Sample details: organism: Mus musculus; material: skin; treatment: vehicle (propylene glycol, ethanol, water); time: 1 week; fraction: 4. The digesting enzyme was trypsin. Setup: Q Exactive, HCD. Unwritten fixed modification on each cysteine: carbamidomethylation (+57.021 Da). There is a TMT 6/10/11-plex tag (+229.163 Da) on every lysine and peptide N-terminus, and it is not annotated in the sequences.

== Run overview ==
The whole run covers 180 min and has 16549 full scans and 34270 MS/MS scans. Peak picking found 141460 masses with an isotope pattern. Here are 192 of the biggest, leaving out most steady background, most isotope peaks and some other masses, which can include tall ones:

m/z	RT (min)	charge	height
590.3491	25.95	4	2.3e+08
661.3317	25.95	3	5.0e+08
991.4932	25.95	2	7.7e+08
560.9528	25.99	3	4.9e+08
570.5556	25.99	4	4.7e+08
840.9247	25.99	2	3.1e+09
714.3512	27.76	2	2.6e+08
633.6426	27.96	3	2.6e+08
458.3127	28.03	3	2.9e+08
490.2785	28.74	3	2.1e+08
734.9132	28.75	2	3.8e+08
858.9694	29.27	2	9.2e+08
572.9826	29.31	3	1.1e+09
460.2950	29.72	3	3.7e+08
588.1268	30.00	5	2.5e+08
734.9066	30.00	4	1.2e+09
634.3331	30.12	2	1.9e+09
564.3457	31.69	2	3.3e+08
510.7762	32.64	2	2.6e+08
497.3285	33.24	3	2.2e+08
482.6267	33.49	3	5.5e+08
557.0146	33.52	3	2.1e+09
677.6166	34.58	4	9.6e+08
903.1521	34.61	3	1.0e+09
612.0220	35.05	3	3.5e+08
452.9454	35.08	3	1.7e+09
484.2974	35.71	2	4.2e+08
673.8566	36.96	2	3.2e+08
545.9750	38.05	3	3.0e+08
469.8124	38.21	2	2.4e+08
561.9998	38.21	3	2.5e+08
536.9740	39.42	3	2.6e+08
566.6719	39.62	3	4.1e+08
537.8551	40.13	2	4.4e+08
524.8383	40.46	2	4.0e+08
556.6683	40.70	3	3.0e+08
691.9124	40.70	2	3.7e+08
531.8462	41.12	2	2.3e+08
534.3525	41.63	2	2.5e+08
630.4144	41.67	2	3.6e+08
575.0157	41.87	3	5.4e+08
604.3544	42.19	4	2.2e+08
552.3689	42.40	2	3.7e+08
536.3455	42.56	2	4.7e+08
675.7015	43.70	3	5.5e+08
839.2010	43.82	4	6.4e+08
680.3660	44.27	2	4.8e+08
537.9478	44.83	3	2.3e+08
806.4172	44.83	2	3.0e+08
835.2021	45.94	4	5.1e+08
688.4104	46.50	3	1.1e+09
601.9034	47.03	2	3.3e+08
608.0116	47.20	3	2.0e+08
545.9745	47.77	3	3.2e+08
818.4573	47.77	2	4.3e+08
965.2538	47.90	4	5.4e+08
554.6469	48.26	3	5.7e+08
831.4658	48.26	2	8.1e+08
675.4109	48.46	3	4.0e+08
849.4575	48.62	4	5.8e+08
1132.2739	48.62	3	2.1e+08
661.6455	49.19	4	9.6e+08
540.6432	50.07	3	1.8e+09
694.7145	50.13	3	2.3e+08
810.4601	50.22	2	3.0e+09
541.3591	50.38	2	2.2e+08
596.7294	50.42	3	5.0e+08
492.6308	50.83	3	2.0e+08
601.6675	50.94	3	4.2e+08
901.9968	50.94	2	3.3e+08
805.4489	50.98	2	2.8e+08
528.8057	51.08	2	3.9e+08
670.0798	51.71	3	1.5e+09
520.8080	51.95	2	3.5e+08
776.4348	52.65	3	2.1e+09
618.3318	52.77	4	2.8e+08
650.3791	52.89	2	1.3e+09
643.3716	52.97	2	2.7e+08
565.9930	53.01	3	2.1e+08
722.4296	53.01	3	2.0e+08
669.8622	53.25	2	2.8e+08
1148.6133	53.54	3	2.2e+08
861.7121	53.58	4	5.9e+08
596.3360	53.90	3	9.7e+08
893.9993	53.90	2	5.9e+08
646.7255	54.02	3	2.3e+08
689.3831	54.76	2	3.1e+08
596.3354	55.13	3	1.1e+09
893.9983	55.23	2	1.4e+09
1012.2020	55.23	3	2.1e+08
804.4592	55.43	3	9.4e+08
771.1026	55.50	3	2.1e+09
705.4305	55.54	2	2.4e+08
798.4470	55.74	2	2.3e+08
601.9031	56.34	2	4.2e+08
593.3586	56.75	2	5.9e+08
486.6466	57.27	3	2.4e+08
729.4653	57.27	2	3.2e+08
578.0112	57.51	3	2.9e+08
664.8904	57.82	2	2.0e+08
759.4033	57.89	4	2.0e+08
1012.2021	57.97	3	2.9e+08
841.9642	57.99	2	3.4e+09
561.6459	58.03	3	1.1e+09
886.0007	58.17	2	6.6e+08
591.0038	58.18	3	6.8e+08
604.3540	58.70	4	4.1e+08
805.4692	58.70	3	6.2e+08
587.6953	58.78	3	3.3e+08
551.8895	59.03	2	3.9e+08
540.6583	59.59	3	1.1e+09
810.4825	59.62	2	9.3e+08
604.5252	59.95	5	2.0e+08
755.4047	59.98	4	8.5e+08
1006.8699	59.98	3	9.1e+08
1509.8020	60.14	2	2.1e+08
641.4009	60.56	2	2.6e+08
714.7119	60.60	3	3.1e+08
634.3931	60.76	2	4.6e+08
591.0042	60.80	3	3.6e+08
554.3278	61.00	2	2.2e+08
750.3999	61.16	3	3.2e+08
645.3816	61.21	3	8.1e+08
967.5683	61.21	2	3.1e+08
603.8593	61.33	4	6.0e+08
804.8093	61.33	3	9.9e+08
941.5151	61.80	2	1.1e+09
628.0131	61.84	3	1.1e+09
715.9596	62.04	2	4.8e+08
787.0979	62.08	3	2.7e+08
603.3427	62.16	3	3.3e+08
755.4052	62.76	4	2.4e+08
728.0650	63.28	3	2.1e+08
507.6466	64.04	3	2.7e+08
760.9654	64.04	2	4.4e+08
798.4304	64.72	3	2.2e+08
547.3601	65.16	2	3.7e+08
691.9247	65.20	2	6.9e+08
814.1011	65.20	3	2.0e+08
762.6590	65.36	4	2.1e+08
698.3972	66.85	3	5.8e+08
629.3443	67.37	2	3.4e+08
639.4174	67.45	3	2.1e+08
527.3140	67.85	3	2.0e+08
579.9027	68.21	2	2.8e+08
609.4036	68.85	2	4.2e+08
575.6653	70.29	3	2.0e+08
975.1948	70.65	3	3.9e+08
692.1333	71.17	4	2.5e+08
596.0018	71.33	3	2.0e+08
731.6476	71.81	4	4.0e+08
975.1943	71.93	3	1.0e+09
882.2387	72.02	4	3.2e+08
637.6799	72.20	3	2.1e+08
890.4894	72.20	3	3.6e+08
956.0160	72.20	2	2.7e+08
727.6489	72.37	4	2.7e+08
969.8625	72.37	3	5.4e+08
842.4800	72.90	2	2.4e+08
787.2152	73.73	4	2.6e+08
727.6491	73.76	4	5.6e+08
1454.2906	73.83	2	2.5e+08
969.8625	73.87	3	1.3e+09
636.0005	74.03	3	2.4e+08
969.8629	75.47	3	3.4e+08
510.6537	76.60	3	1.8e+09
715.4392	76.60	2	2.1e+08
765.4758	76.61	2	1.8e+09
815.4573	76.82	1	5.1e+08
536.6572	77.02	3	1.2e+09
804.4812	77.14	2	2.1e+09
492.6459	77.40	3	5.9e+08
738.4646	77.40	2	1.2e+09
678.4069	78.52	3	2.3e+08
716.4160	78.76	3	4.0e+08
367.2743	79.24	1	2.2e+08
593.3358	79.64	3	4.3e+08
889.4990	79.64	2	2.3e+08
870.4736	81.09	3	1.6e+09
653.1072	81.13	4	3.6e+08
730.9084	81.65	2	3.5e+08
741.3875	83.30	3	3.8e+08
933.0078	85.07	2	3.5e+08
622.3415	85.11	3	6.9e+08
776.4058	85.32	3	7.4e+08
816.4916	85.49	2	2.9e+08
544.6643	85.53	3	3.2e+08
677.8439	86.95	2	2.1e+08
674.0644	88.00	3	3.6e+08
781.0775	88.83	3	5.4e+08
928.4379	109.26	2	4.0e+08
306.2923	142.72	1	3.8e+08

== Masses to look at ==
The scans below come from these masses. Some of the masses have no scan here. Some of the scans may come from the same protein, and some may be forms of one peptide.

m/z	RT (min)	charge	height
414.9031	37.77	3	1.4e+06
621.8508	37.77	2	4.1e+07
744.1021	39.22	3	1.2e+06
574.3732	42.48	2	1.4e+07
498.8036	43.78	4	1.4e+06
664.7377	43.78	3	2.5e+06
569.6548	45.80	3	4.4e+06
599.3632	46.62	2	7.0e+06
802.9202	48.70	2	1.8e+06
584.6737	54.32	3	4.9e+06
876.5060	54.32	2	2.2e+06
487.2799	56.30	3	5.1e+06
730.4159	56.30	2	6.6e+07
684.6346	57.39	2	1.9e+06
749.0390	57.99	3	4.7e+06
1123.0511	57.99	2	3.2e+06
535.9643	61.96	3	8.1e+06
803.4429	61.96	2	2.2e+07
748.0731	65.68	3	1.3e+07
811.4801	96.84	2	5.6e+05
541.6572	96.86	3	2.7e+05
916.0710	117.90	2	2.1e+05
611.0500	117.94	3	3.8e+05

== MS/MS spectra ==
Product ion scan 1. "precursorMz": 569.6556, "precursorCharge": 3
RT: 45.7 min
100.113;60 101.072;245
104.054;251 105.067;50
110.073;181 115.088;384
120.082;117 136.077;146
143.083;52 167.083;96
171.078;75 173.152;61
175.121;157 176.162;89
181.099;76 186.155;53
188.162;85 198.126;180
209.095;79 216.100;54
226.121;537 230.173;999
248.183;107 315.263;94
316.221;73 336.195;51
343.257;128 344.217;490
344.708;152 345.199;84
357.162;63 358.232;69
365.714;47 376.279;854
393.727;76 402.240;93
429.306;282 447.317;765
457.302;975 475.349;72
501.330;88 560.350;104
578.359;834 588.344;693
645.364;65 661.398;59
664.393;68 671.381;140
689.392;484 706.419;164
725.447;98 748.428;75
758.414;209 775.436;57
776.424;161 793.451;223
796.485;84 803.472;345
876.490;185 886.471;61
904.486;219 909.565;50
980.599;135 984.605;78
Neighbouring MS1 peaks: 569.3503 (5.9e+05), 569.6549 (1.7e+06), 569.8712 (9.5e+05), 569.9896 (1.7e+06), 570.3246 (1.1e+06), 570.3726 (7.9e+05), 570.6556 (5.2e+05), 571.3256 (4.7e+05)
Ion assignments: 376.279 = y(1) +K | 447.317 = y(2) +A | 578.359 = y(3) +M | 706.419 = y(4) +Q | 803.472 = y(5) +P | 402.240 = y(5)(2+) | 344.217 = b(1) +N | 457.302 = b(2) +L | 588.344 = b(3) +M | 689.392 = b(4) +T | 776.424 = b(5) +S | 904.486 = b(6) +Q | 345.199 = y(4)-NH3(2+) | 393.727 = y(5)-NH3(2+) | 671.381 = b(4)-H2O | 758.414 = b(5)-H2O | 886.471 = b(6)-H2O | 316.221 = a(1) | 429.306 = a(2) | 560.350 = a(3) | 661.398 = a(4) | 748.428 = a(5) | 876.490 = a(6) | 198.126 = internal QP-CO | 216.100 = internal SQ | 226.121 = internal QP | 357.162 = internal PQM | 101.072 = immonium Q | 104.054 = immonium M | 230.173 = cleaved tag
Candidate sequences: {"NLMTSQPQMAK": "99%"}
Protein: Plakophilin-1 (Pkp1, P97350, Mus musculus)

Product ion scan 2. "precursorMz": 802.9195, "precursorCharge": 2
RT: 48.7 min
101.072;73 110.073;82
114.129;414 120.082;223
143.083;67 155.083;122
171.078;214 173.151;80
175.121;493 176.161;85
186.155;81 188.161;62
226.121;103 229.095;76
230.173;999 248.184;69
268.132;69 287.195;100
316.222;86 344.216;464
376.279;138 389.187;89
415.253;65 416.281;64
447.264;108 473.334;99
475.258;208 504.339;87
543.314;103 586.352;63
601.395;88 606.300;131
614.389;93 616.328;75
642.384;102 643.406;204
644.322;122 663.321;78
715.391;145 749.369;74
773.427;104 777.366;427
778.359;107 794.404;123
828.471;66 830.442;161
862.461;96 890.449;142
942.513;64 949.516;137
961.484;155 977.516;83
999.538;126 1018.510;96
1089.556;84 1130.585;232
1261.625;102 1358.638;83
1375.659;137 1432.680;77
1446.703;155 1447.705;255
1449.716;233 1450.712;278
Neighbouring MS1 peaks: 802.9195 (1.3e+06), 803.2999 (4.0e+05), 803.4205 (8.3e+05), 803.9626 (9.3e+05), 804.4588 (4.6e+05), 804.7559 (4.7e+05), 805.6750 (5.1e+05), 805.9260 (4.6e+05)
Ion assignments: 175.121 = y(1) +R | 715.391 = y(7) | 828.471 = y(8) +I | 942.513 = y(9) +N | 999.538 = y(10) +G | 1130.585 = y(11) +M | 1261.625 = y(12) +M | 344.216 = b(1) +N | 475.258 = b(2) +M | 606.300 = b(3) +M | 663.321 = b(4) +G | 777.366 = b(5) +N | 890.449 = b(6) +I | 961.484 = b(7) +A | 1018.510 = b(8) +G | 1089.556 = b(9) +A | 316.222 = a(1) | 447.264 = a(2) | 749.369 = a(5) | 862.461 = a(6) | 794.404 = precursor-NH3(2+) | 230.173 = cleaved tag
Candidate sequences: {"NMMGNIAGANNLR": "99%"}
Protein: Plakophilin-1 (Pkp1, P97350, Mus musculus)

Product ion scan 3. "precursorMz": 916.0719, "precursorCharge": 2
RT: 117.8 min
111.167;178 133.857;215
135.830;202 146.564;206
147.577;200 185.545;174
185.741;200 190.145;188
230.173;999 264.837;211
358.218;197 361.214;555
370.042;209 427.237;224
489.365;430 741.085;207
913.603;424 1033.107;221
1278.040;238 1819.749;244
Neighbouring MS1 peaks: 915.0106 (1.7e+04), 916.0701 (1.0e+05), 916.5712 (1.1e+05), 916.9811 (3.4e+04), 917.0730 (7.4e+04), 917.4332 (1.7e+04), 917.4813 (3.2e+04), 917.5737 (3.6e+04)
Ion assignments: 489.365 = y(2) +IK | 913.603 = y(6) | 361.214 = b(1) +M
Candidate sequences: {"MPFISIPVLDIK": "90%"}
Protein: Reversion-inducing cysteine-rich protein with Kazal motifs (Reck, Q9Z0J1, Mus musculus)

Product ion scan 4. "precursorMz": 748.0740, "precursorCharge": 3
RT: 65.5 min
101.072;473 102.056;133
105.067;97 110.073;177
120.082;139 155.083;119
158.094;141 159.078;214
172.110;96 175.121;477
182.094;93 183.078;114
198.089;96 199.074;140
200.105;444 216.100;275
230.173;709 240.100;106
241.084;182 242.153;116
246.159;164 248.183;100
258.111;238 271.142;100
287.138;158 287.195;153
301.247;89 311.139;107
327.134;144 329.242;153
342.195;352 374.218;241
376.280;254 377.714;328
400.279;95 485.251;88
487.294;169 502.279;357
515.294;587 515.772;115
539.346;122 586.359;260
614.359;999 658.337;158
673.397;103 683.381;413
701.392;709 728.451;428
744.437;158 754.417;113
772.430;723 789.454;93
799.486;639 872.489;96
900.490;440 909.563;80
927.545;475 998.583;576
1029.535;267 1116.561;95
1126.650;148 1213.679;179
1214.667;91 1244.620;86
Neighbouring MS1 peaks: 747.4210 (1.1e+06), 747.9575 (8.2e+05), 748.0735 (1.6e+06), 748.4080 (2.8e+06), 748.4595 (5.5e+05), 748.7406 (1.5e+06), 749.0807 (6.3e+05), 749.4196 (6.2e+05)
Ion assignments: 175.121 = y(1) +R | 246.159 = y(2) +A | 374.218 = y(3) +Q | 502.279 = y(4) +Q | 728.451 = y(6) +IL | 799.486 = y(7) +A | 927.545 = y(8) +Q | 998.583 = y(9) +A | 1126.650 = y(10) +Q | 1213.679 = y(11) +S | 287.195 = b(1) +G | 515.294 = b(3) +PM | 614.359 = b(4) +V | 701.392 = b(5) +S | 772.430 = b(6) +A | 900.490 = b(7) +Q | 1029.535 = b(8) +E | 1116.561 = b(9) +S | 1244.620 = b(10) +Q | 158.094 = y(1)-NH3 | 485.251 = y(4)-NH3 | 683.381 = b(5)-H2O | 754.417 = b(6)-H2O | 487.294 = a(3) | 673.397 = a(5) | 744.437 = a(6) | 872.489 = a(7) | 159.078 = internal SA | 172.110 = internal AQ-CO | 198.089 = internal SQ-H2O | 200.105 = internal AQ | 216.100 = internal SQ | 240.100 = internal QE-H2O | 242.153 = internal LQ | 258.111 = internal QE | 271.142 = internal AQA | 287.138 = internal SAQ | 101.072 = immonium Q | 102.056 = immonium E | 230.173 = cleaved tag
Candidate sequences: {"GPMVSAQESQAQAILQQAR": "99%"}
Protein: Collagen alpha-1(V) chain (Col5a1, O88207, Mus musculus)

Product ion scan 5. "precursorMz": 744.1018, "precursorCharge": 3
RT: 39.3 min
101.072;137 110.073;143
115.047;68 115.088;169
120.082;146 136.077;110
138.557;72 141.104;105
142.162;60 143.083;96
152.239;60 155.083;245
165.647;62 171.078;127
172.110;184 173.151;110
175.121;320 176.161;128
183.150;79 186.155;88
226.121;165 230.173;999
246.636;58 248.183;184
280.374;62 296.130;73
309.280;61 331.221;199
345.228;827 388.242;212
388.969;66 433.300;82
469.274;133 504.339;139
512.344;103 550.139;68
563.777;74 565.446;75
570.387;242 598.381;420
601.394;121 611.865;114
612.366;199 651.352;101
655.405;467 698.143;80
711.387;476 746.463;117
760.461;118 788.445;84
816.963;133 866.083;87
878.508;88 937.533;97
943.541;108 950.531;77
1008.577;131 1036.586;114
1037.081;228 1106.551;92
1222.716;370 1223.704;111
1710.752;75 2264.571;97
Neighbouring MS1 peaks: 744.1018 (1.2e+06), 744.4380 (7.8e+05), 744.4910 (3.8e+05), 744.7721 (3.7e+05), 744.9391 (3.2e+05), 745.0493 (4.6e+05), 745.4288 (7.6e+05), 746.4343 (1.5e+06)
Ion assignments: 175.121 = y(1) +R | 345.228 = y(3) +GL | 711.387 = y(7) | 1222.716 = y(10) +PGK | 611.865 = y(10)(2+) | 788.445 = y(14)(2+) | 816.963 = y(15)(2+) +G | 331.221 = b(1) +T | 388.242 = b(2) +G | 598.381 = b(4) +PI | 655.405 = b(5) +G | 937.533 = b(8) +PQG | 1008.577 = b(9) +A | 760.461 = b(12)(2+) +PGK | 943.541 = b(16)(2+) | 570.387 = a(4) | 226.121 = internal GAP | 512.344 = internal PGK | 101.072 = immonium Q | 230.173 = cleaved tag
Candidate sequences: {"TGPIGPQGAPGKPGPDGLR": "99%"}
Protein: Collagen alpha-1(V) chain (Col5a1, O88207, Mus musculus)

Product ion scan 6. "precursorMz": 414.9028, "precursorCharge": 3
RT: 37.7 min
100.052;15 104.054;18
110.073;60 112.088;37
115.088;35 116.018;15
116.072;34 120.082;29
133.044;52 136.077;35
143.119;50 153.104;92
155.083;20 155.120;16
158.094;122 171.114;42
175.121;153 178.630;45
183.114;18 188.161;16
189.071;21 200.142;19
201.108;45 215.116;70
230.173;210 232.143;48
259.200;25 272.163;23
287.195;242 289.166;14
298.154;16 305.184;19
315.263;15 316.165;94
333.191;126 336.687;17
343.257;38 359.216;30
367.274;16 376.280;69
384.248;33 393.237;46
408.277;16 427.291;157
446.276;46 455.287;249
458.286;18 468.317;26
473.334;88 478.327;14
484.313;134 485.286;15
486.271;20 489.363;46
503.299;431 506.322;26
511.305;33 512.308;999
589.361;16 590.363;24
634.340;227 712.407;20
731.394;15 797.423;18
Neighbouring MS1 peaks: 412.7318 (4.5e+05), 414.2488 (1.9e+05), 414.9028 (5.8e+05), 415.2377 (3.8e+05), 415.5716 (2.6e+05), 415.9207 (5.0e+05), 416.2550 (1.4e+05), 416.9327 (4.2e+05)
Ion assignments: 175.121 = y(1) +R | 232.143 = y(2) +G | 333.191 = y(3) +T | 446.276 = y(4) +L | 503.299 = y(5) +G | 634.340 = y(6) +M | 731.394 = y(7) +P | 287.195 = b(1) +G | 384.248 = b(2) +P | 455.287 = b(3) +A | 512.308 = b(4) +G | 797.423 = b(7) +PMG | 158.094 = y(1)-NH3 | 215.116 = y(2)-NH3 | 316.165 = y(3)-NH3 | 485.286 = y(5)-H2O | 486.271 = y(5)-NH3 | 259.200 = a(1) | 427.291 = a(3) | 484.313 = a(4) | 143.119 = internal GL-CO | 155.083 = internal GP | 171.114 = internal GL | 189.071 = internal MG | 272.163 = internal GLT | 104.054 = immonium M | 112.088 = immonium R-NH3 | 230.173 = cleaved tag
Candidate sequences: {"GPAGPMGLTGR": "99%"}
Protein: Collagen alpha-1(V) chain (Col5a1, O88207, Mus musculus)

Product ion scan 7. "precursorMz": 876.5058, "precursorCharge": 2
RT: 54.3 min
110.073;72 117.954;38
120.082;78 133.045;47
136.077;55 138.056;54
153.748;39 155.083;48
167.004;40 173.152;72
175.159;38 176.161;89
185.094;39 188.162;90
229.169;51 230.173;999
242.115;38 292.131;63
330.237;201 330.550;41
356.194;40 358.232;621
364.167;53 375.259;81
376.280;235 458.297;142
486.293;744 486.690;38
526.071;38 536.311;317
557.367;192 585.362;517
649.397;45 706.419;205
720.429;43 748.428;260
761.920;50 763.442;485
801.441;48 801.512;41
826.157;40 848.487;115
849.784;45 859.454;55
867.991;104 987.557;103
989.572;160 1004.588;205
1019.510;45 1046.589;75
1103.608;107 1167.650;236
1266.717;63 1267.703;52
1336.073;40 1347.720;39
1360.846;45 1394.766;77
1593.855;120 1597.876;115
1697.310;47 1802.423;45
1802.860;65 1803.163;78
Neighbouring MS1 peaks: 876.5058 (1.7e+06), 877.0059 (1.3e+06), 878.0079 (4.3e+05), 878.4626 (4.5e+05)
Ion assignments: 376.280 = y(1) +K | 536.311 = y(2) +C | 649.397 = y(3) +I | 706.419 = y(4) +G | 763.442 = y(5) +G | 1004.588 = y(7) +QL | 1167.650 = y(8) +Y | 1266.717 = y(9) +V | 358.232 = b(1) +Q | 486.293 = b(2) +Q | 585.362 = b(3) +V | 748.428 = b(4) +Y | 989.572 = b(6) +QL | 1046.589 = b(7) +G | 1103.608 = b(8) +G | 987.557 = y(7)-NH3 | 859.454 = b(5)-NH3 | 330.237 = a(1) | 458.297 = a(2) | 557.367 = a(3) | 720.429 = a(4) | 867.991 = precursor-NH3(2+) | 292.131 = internal YQ | 356.194 = internal QLGG | 133.045 = immonium C(cam) | 136.077 = immonium Y | 230.173 = cleaved tag
Candidate sequences: {"QQVYQLGGICK": "99%"}
Protein: Plakophilin-1 (Pkp1, P97350, Mus musculus)

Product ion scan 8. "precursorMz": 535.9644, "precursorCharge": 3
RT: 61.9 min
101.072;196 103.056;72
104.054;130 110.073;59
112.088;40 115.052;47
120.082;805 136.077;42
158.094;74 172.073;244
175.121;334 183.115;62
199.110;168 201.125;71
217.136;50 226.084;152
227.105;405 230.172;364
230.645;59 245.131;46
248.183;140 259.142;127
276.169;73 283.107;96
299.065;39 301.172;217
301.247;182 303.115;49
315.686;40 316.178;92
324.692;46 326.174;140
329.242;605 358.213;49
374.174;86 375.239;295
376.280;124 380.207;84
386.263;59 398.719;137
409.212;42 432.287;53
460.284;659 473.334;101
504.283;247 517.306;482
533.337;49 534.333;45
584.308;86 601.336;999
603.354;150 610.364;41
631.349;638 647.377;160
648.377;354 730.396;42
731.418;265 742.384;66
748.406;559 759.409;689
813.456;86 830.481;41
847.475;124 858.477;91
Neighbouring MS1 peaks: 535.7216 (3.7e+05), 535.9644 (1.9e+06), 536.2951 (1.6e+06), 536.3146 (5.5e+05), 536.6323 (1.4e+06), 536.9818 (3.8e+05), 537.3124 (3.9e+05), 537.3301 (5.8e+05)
Ion assignments: 175.121 = y(1) +R | 276.169 = y(2) +T | 375.239 = y(3) +V | 504.283 = y(4) +E | 601.336 = y(5) +P | 301.172 = y(5)(2+) | 748.406 = y(6) +F | 847.475 = y(7) +V | 329.242 = b(1) +V | 460.284 = b(2) +M | 517.306 = b(3) +G | 631.349 = b(4) +N | 759.409 = b(5) +Q | 858.477 = b(6) +V | 158.094 = y(1)-NH3 | 259.142 = y(2)-NH3 | 358.213 = y(3)-NH3 | 584.308 = y(5)-NH3 | 730.396 = y(6)-H2O | 742.384 = b(5)-NH3 | 301.247 = a(1) | 432.287 = a(2) | 603.354 = a(4) | 731.418 = a(5) | 830.481 = a(6) | 172.073 = internal GN | 183.115 = internal VT-H2O | 199.110 = internal PE-CO | 201.125 = internal VT | 217.136 = internal FP-CO | 227.105 = internal PE | 245.131 = internal FP | 303.115 = internal MGN | 326.174 = internal PEV | 374.174 = internal FPE | 101.072 = immonium Q | 104.054 = immonium M | 112.088 = immonium R-NH3 | 120.082 = immonium F | 230.172 = cleaved tag
Candidate sequences: {"VMGNQVFPEVTR": "99%"}
Protein: Plakophilin-1 (Pkp1, P97350, Mus musculus)

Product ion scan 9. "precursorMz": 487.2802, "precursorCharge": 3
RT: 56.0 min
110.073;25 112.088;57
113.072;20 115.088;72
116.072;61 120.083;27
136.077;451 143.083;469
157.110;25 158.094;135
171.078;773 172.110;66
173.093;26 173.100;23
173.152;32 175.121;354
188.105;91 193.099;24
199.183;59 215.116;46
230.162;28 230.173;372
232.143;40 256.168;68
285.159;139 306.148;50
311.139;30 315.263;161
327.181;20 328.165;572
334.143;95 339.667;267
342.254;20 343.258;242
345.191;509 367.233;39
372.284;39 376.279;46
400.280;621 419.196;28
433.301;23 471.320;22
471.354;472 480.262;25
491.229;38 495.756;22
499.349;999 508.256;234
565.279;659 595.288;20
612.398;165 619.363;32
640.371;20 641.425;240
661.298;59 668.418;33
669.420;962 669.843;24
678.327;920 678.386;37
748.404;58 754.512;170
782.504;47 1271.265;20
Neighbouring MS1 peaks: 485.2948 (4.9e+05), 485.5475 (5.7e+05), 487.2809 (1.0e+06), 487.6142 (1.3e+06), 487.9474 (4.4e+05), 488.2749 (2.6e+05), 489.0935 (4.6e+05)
Ion assignments: 175.121 = y(1) +R | 232.143 = y(2) +G | 345.191 = y(3) +P[+15.9949] | 173.100 = y(3)(2+) | 508.256 = y(4) +Y | 565.279 = y(5) +G | 678.327 = y(6) +P[+15.9949] | 339.667 = y(6)(2+) | 343.258 = b(1) +L | 400.280 = b(2) +G | 499.349 = b(3) +V | 612.398 = b(4) +P[+15.9949] | 669.420 = b(5) +G | 782.504 = b(6) +L | 157.110 = y(1)-H2O | 158.094 = y(1)-NH3 | 215.116 = y(2)-NH3 | 327.181 = y(3)-H2O | 328.165 = y(3)-NH3 | 491.229 = y(4)-NH3 | 661.298 = y(6)-NH3 | 315.263 = a(1) | 372.284 = a(2) | 471.354 = a(3) | 641.425 = a(5) | 754.512 = a(6) | 143.083 = internal P[+15.9949]G-CO | 171.078 = internal P[+15.9949]G | 334.143 = internal P[+15.9949]GY | 112.088 = immonium R-NH3 | 136.077 = immonium Y | 230.173 = cleaved tag
Candidate sequences: {"LGVP[+15.9949]GLP[+15.9949]GYP[+15.9949]GR": "90%"}
Protein: Collagen alpha-1(V) chain (Col5a1, O88207, Mus musculus) (or a close relative)

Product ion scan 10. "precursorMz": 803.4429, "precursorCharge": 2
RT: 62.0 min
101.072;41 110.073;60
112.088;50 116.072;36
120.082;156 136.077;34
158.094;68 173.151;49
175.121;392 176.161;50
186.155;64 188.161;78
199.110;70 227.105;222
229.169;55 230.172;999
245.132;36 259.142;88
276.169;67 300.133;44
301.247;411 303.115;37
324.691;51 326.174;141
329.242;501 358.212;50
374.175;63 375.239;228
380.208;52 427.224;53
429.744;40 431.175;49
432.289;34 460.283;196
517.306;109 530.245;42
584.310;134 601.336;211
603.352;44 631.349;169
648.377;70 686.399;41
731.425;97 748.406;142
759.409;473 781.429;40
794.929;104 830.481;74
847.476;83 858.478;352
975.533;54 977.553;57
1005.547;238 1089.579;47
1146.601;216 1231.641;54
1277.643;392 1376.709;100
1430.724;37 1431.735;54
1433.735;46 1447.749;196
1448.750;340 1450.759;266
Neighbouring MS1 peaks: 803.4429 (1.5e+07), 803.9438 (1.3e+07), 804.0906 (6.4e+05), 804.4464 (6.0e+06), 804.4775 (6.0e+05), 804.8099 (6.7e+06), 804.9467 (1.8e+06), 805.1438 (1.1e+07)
Same neutral mass as scan 8, in a different charge state and at about the same time. Recurring here: scan 8's b(5), b(6), y(1), y(2), y(3), y(5), y(6) and y(7).
Ion assignments: 175.121 = y(1) +R | 276.169 = y(2) +T | 375.239 = y(3) +V | 601.336 = y(5) +PE | 748.406 = y(6) +F | 847.476 = y(7) +V | 975.533 = y(8) +Q | 1089.579 = y(9) +N | 1146.601 = y(10) +G | 1277.643 = y(11) +M | 329.242 = b(1) +V | 460.283 = b(2) +M | 517.306 = b(3) +G | 631.349 = b(4) +N | 759.409 = b(5) +Q | 858.478 = b(6) +V | 1005.547 = b(7) +F | 1231.641 = b(9) +PE | 158.094 = y(1)-NH3 | 259.142 = y(2)-NH3 | 358.212 = y(3)-NH3 | 584.310 = y(5)-NH3 | 301.247 = a(1) | 432.289 = a(2) | 603.352 = a(4) | 830.481 = a(6) | 977.553 = a(7) | 794.929 = precursor-NH3(2+) | 199.110 = internal PE-CO | 227.105 = internal PE | 245.132 = internal FP | 300.133 = internal GNQ | 303.115 = internal MGN | 326.174 = internal PEV | 374.175 = internal FPE | 427.224 = internal PEVT | 431.175 = internal MGNQ | 101.072 = immonium Q | 112.088 = immonium R-NH3 | 120.082 = immonium F | 230.172 = cleaved tag
Candidate sequences: {"VMGNQVFPEVTR": "99%"}
Protein: Plakophilin-1 (Pkp1, P97350, Mus musculus)

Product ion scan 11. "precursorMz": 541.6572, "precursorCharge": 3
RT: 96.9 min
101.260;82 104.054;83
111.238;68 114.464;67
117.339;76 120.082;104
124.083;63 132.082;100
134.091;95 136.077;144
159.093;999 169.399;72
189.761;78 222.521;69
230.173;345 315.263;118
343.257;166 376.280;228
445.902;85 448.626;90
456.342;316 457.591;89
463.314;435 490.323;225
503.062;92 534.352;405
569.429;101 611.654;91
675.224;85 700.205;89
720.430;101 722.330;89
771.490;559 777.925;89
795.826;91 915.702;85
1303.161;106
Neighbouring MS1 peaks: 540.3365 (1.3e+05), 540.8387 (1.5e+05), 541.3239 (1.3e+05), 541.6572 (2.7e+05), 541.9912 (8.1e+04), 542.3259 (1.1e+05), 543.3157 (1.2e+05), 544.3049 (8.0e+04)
Ion assignments: 376.280 = y(1) +K | 463.314 = y(2) +S | 534.352 = y(3) +A | 720.430 = y(4) +W | 343.257 = b(1) +L | 456.342 = b(2) +L | 569.429 = b(3) +L | 771.490 = b(5) +SD | 315.263 = a(1) | 104.054 = immonium M | 159.093 = immonium W | 230.173 = cleaved tag
Candidate sequences: {"LLLSDMWASK selected as M+1": "99%"}
Protein: Plakophilin-1 (Pkp1, P97350, Mus musculus)

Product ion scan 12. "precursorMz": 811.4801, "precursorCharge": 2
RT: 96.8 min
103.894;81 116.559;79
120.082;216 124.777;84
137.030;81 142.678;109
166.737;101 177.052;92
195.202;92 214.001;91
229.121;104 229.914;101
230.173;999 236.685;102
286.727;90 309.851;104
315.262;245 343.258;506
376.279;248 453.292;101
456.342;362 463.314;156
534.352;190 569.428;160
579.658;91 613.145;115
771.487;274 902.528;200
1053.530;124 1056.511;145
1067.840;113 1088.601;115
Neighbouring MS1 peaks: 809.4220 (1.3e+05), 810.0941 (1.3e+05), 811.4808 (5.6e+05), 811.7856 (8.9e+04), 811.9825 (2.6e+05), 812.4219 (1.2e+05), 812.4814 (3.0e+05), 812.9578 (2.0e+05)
Ion assignments: 376.279 = y(1) +K | 463.314 = y(2) +S | 534.352 = y(3) +A | 1053.530 = y(7) | 343.258 = b(1) +L | 456.342 = b(2) +L | 569.428 = b(3) +L | 771.487 = b(5) +SD | 902.528 = b(6) +M | 1088.601 = b(7) +W | 315.262 = a(1) | 230.173 = cleaved tag
Candidate sequences: {"LLLSDMWASK": "99%"}
Protein: Plakophilin-1 (Pkp1, P97350, Mus musculus)

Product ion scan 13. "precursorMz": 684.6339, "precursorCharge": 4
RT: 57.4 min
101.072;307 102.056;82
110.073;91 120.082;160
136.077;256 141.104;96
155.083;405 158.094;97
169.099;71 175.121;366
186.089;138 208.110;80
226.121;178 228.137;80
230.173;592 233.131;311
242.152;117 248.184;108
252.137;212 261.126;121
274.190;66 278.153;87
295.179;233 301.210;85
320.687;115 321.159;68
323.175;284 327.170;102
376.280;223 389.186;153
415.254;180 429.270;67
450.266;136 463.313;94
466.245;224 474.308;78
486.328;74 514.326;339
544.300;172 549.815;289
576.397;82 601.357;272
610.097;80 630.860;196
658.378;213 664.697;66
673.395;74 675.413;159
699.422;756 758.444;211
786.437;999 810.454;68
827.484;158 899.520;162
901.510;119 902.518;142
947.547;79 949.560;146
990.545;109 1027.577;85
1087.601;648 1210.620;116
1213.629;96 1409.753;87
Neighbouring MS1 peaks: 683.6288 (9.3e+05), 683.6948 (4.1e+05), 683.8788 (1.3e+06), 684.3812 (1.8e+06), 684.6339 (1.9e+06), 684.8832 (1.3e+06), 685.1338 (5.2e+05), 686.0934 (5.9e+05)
Ion assignments: 175.121 = y(1) +R | 274.190 = y(2) +V | 474.308 = y(4) +TV | 699.422 = y(6) +PQ | 827.484 = y(7) +Q | 990.545 = y(8) +Y | 1087.601 = y(9) +P | 544.300 = y(9)(2+) | 1409.753 = y(13) | 415.254 = b(2) +GQ | 514.326 = b(3) +V | 601.357 = b(4) +S | 658.378 = b(5) +G | 786.437 = b(6) +Q | 899.520 = b(7) +I | 1027.577 = b(8) +Q | 158.094 = y(1)-NH3 | 810.454 = y(7)-NH3 | 486.328 = a(3) | 758.444 = a(6) | 141.104 = internal AP-CO | 155.083 = internal PG | 169.099 = internal AP | 186.089 = internal GQ | 226.121 = internal QP | 228.137 = internal QV | 233.131 = internal PY-CO | 242.152 = internal QI | 252.137 = internal PGP | 261.126 = internal PY | 323.175 = internal APGP | 327.170 = internal PQT | 389.186 = internal PYQ | 101.072 = immonium Q | 136.077 = immonium Y | 230.173 = cleaved tag
Candidate sequences: {"GQVSGQIQAVGAPGPAPYQPQTVVR selected as M+1": "99%"}
Protein: KPRP N-terminal and LCE C-terminal like protein (Kplce, G5E8Z3, Mus musculus)

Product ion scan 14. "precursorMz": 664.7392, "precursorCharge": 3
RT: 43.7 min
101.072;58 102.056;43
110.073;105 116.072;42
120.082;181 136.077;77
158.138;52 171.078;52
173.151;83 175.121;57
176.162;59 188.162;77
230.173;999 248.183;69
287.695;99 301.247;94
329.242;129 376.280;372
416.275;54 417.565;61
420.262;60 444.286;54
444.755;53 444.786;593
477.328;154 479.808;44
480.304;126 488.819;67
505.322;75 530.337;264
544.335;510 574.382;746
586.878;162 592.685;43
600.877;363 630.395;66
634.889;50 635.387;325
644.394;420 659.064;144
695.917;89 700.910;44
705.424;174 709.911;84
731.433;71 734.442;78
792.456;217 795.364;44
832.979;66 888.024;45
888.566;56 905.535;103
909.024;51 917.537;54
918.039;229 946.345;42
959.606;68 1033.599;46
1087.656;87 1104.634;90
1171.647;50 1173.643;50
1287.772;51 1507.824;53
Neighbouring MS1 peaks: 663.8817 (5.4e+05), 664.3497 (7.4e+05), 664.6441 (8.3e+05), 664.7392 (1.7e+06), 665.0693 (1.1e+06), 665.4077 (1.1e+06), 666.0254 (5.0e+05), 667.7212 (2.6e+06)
Ion assignments: 376.280 = y(1) +K | 477.328 = y(2) +T | 574.382 = y(3) +P | 287.695 = y(3)(2+) | 705.424 = y(4) +M | 792.456 = y(5) +S | 905.535 = y(6) +L | 1033.599 = y(7) +Q | 1104.634 = y(8) +A | 329.242 = b(1) +V | 416.275 = b(2) +S | 888.566 = b(4) +KD | 444.786 = b(4)(2+) | 959.606 = b(5) +A | 480.304 = b(5)(2+) | 1087.656 = b(6) +Q | 544.335 = b(6)(2+) | 600.877 = b(7)(2+) +L | 1287.772 = b(8) +S | 644.394 = b(8)(2+) | 709.911 = b(9)(2+) +M | 635.387 = b(8)-H2O(2+) | 700.910 = b(9)-H2O(2+) | 301.247 = a(1) | 659.064 = precursor-NH3(3+) | 101.072 = immonium Q | 230.173 = cleaved tag
Candidate sequences: {"VSKDAQLSMPTK": "99%"}
Protein: Collagen alpha-1(V) chain (Col5a1, O88207, Mus musculus)

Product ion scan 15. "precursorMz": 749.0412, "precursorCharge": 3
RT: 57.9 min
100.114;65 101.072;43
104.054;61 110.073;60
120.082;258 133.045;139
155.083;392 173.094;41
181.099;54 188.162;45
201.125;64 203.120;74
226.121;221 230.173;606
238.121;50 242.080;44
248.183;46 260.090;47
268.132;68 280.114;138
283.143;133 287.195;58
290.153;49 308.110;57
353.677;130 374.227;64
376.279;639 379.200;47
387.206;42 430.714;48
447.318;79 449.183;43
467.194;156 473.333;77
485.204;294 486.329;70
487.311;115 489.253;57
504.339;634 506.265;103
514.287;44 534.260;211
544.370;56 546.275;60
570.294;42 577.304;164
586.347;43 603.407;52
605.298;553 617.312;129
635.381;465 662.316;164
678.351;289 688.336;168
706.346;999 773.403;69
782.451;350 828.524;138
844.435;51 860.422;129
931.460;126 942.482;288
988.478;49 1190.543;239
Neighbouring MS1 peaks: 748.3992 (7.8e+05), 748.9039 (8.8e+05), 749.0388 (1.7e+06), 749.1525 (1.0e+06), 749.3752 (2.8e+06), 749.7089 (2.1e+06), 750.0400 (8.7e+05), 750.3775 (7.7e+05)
Ion assignments: 376.279 = y(1) +K | 504.339 = y(2) +Q | 635.381 = y(3) +M | 782.451 = y(4) +F | 942.482 = y(5) +C | 287.195 = b(1) +G | 374.227 = b(2) +S | 534.260 = b(3) +C | 605.298 = b(4) +A | 706.346 = b(5) +T | 860.422 = b(7) +PG | 931.460 = b(8) +A | 988.478 = b(9) +G | 1190.543 = b(11) +SD | 486.329 = y(2)-H2O | 487.311 = y(2)-NH3 | 688.336 = b(5)-H2O | 506.265 = a(3) | 577.304 = a(4) | 678.351 = a(5) | 155.083 = internal PG | 173.094 = internal AT | 226.121 = internal PGA | 242.080 = internal GSD-H2O | 260.090 = internal GSD | 280.114 = internal CF-CO | 283.143 = internal PGAG | 308.110 = internal CF | 485.204 = internal PGAGSD | 101.072 = immonium Q | 104.054 = immonium M | 120.082 = immonium F | 133.045 = immonium C(cam) | 230.173 = cleaved tag
Candidate sequences: {"GSCATPGAGSDICFMQK": "99%"}
Protein: Plakophilin-1 (Pkp1, P97350, Mus musculus)

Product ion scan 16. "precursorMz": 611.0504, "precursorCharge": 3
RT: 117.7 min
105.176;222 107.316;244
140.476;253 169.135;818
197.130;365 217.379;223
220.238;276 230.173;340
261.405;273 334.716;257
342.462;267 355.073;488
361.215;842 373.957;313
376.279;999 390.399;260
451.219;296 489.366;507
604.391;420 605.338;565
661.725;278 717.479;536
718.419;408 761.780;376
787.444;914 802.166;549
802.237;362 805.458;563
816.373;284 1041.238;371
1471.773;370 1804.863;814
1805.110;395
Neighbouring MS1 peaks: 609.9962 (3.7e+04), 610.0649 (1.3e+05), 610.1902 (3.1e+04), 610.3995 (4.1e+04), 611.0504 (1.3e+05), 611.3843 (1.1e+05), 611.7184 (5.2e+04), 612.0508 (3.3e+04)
Ion assignments: 376.279 = y(1) +K | 489.366 = y(2) +I | 604.391 = y(3) +D | 717.479 = y(4) +L | 361.215 = b(1) +M | 605.338 = b(3) +PF | 718.419 = b(4) +I | 805.458 = b(5) +S | 787.444 = b(5)-H2O | 230.173 = cleaved tag
Candidate sequences: {"MPFISIPVLDIK": "99%"}
Protein: Reversion-inducing cysteine-rich protein with Kazal motifs (Reck, Q9Z0J1, Mus musculus)

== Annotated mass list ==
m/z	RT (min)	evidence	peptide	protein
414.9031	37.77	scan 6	GPAGPMGLTGR	Col5a1
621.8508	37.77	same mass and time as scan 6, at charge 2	GPAGPMGLTGR	Col5a1
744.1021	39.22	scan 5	TGPIGPQGAPGKPGPDGLR	Col5a1
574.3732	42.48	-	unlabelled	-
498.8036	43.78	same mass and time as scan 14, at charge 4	VSKDAQLSMPTK	Col5a1
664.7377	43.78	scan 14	VSKDAQLSMPTK	Col5a1
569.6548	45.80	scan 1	NLMTSQPQMAK	Pkp1
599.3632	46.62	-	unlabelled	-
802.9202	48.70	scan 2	NMMGNIAGANNLR	Pkp1
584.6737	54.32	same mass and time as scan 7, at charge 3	QQVYQLGGICK	Pkp1
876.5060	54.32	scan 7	QQVYQLGGICK	Pkp1
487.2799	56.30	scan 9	LGVP[+15.9949]GLP[+15.9949]GYP[+15.9949]GR	Col5a1 (or a close relative)
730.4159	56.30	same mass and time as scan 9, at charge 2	LGVP[+15.9949]GLP[+15.9949]GYP[+15.9949]GR	Col5a1 (or a close relative)
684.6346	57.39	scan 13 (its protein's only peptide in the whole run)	GQVSGQIQAVGAPGPAPYQPQTVVR selected as M+1	Kplce (rests on one peptide)
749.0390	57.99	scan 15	GSCATPGAGSDICFMQK	Pkp1
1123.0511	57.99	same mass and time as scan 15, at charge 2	GSCATPGAGSDICFMQK	Pkp1
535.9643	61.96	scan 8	VMGNQVFPEVTR	Pkp1
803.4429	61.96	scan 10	VMGNQVFPEVTR	Pkp1
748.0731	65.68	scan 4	GPMVSAQESQAQAILQQAR	Col5a1
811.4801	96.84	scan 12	LLLSDMWASK	Pkp1
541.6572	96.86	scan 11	LLLSDMWASK selected as M+1	Pkp1
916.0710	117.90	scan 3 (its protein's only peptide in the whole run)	MPFISIPVLDIK	Reck (rests on one peptide)
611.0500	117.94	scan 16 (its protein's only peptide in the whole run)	MPFISIPVLDIK	Reck (rests on one peptide)

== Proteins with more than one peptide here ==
- Scans 1, 2, 7, 8, 10, 11, 12 and 15: 6 peptides of Plakophilin-1 (Pkp1, P97350, Mus musculus). These scans cover residues 134-150, 282-292, 611-622, 647-657, 687-696 and 710-722 of its 728 residues.
- Scans 4, 5, 6, 9 and 14: 5 peptides of Collagen alpha-1(V) chain (Col5a1, O88207, Mus musculus). These scans cover residues 77-88, 536-554, 559-569, 867-878 and 1422-1440 of its 1838 residues. 1 of the peptides could also come from a close relative.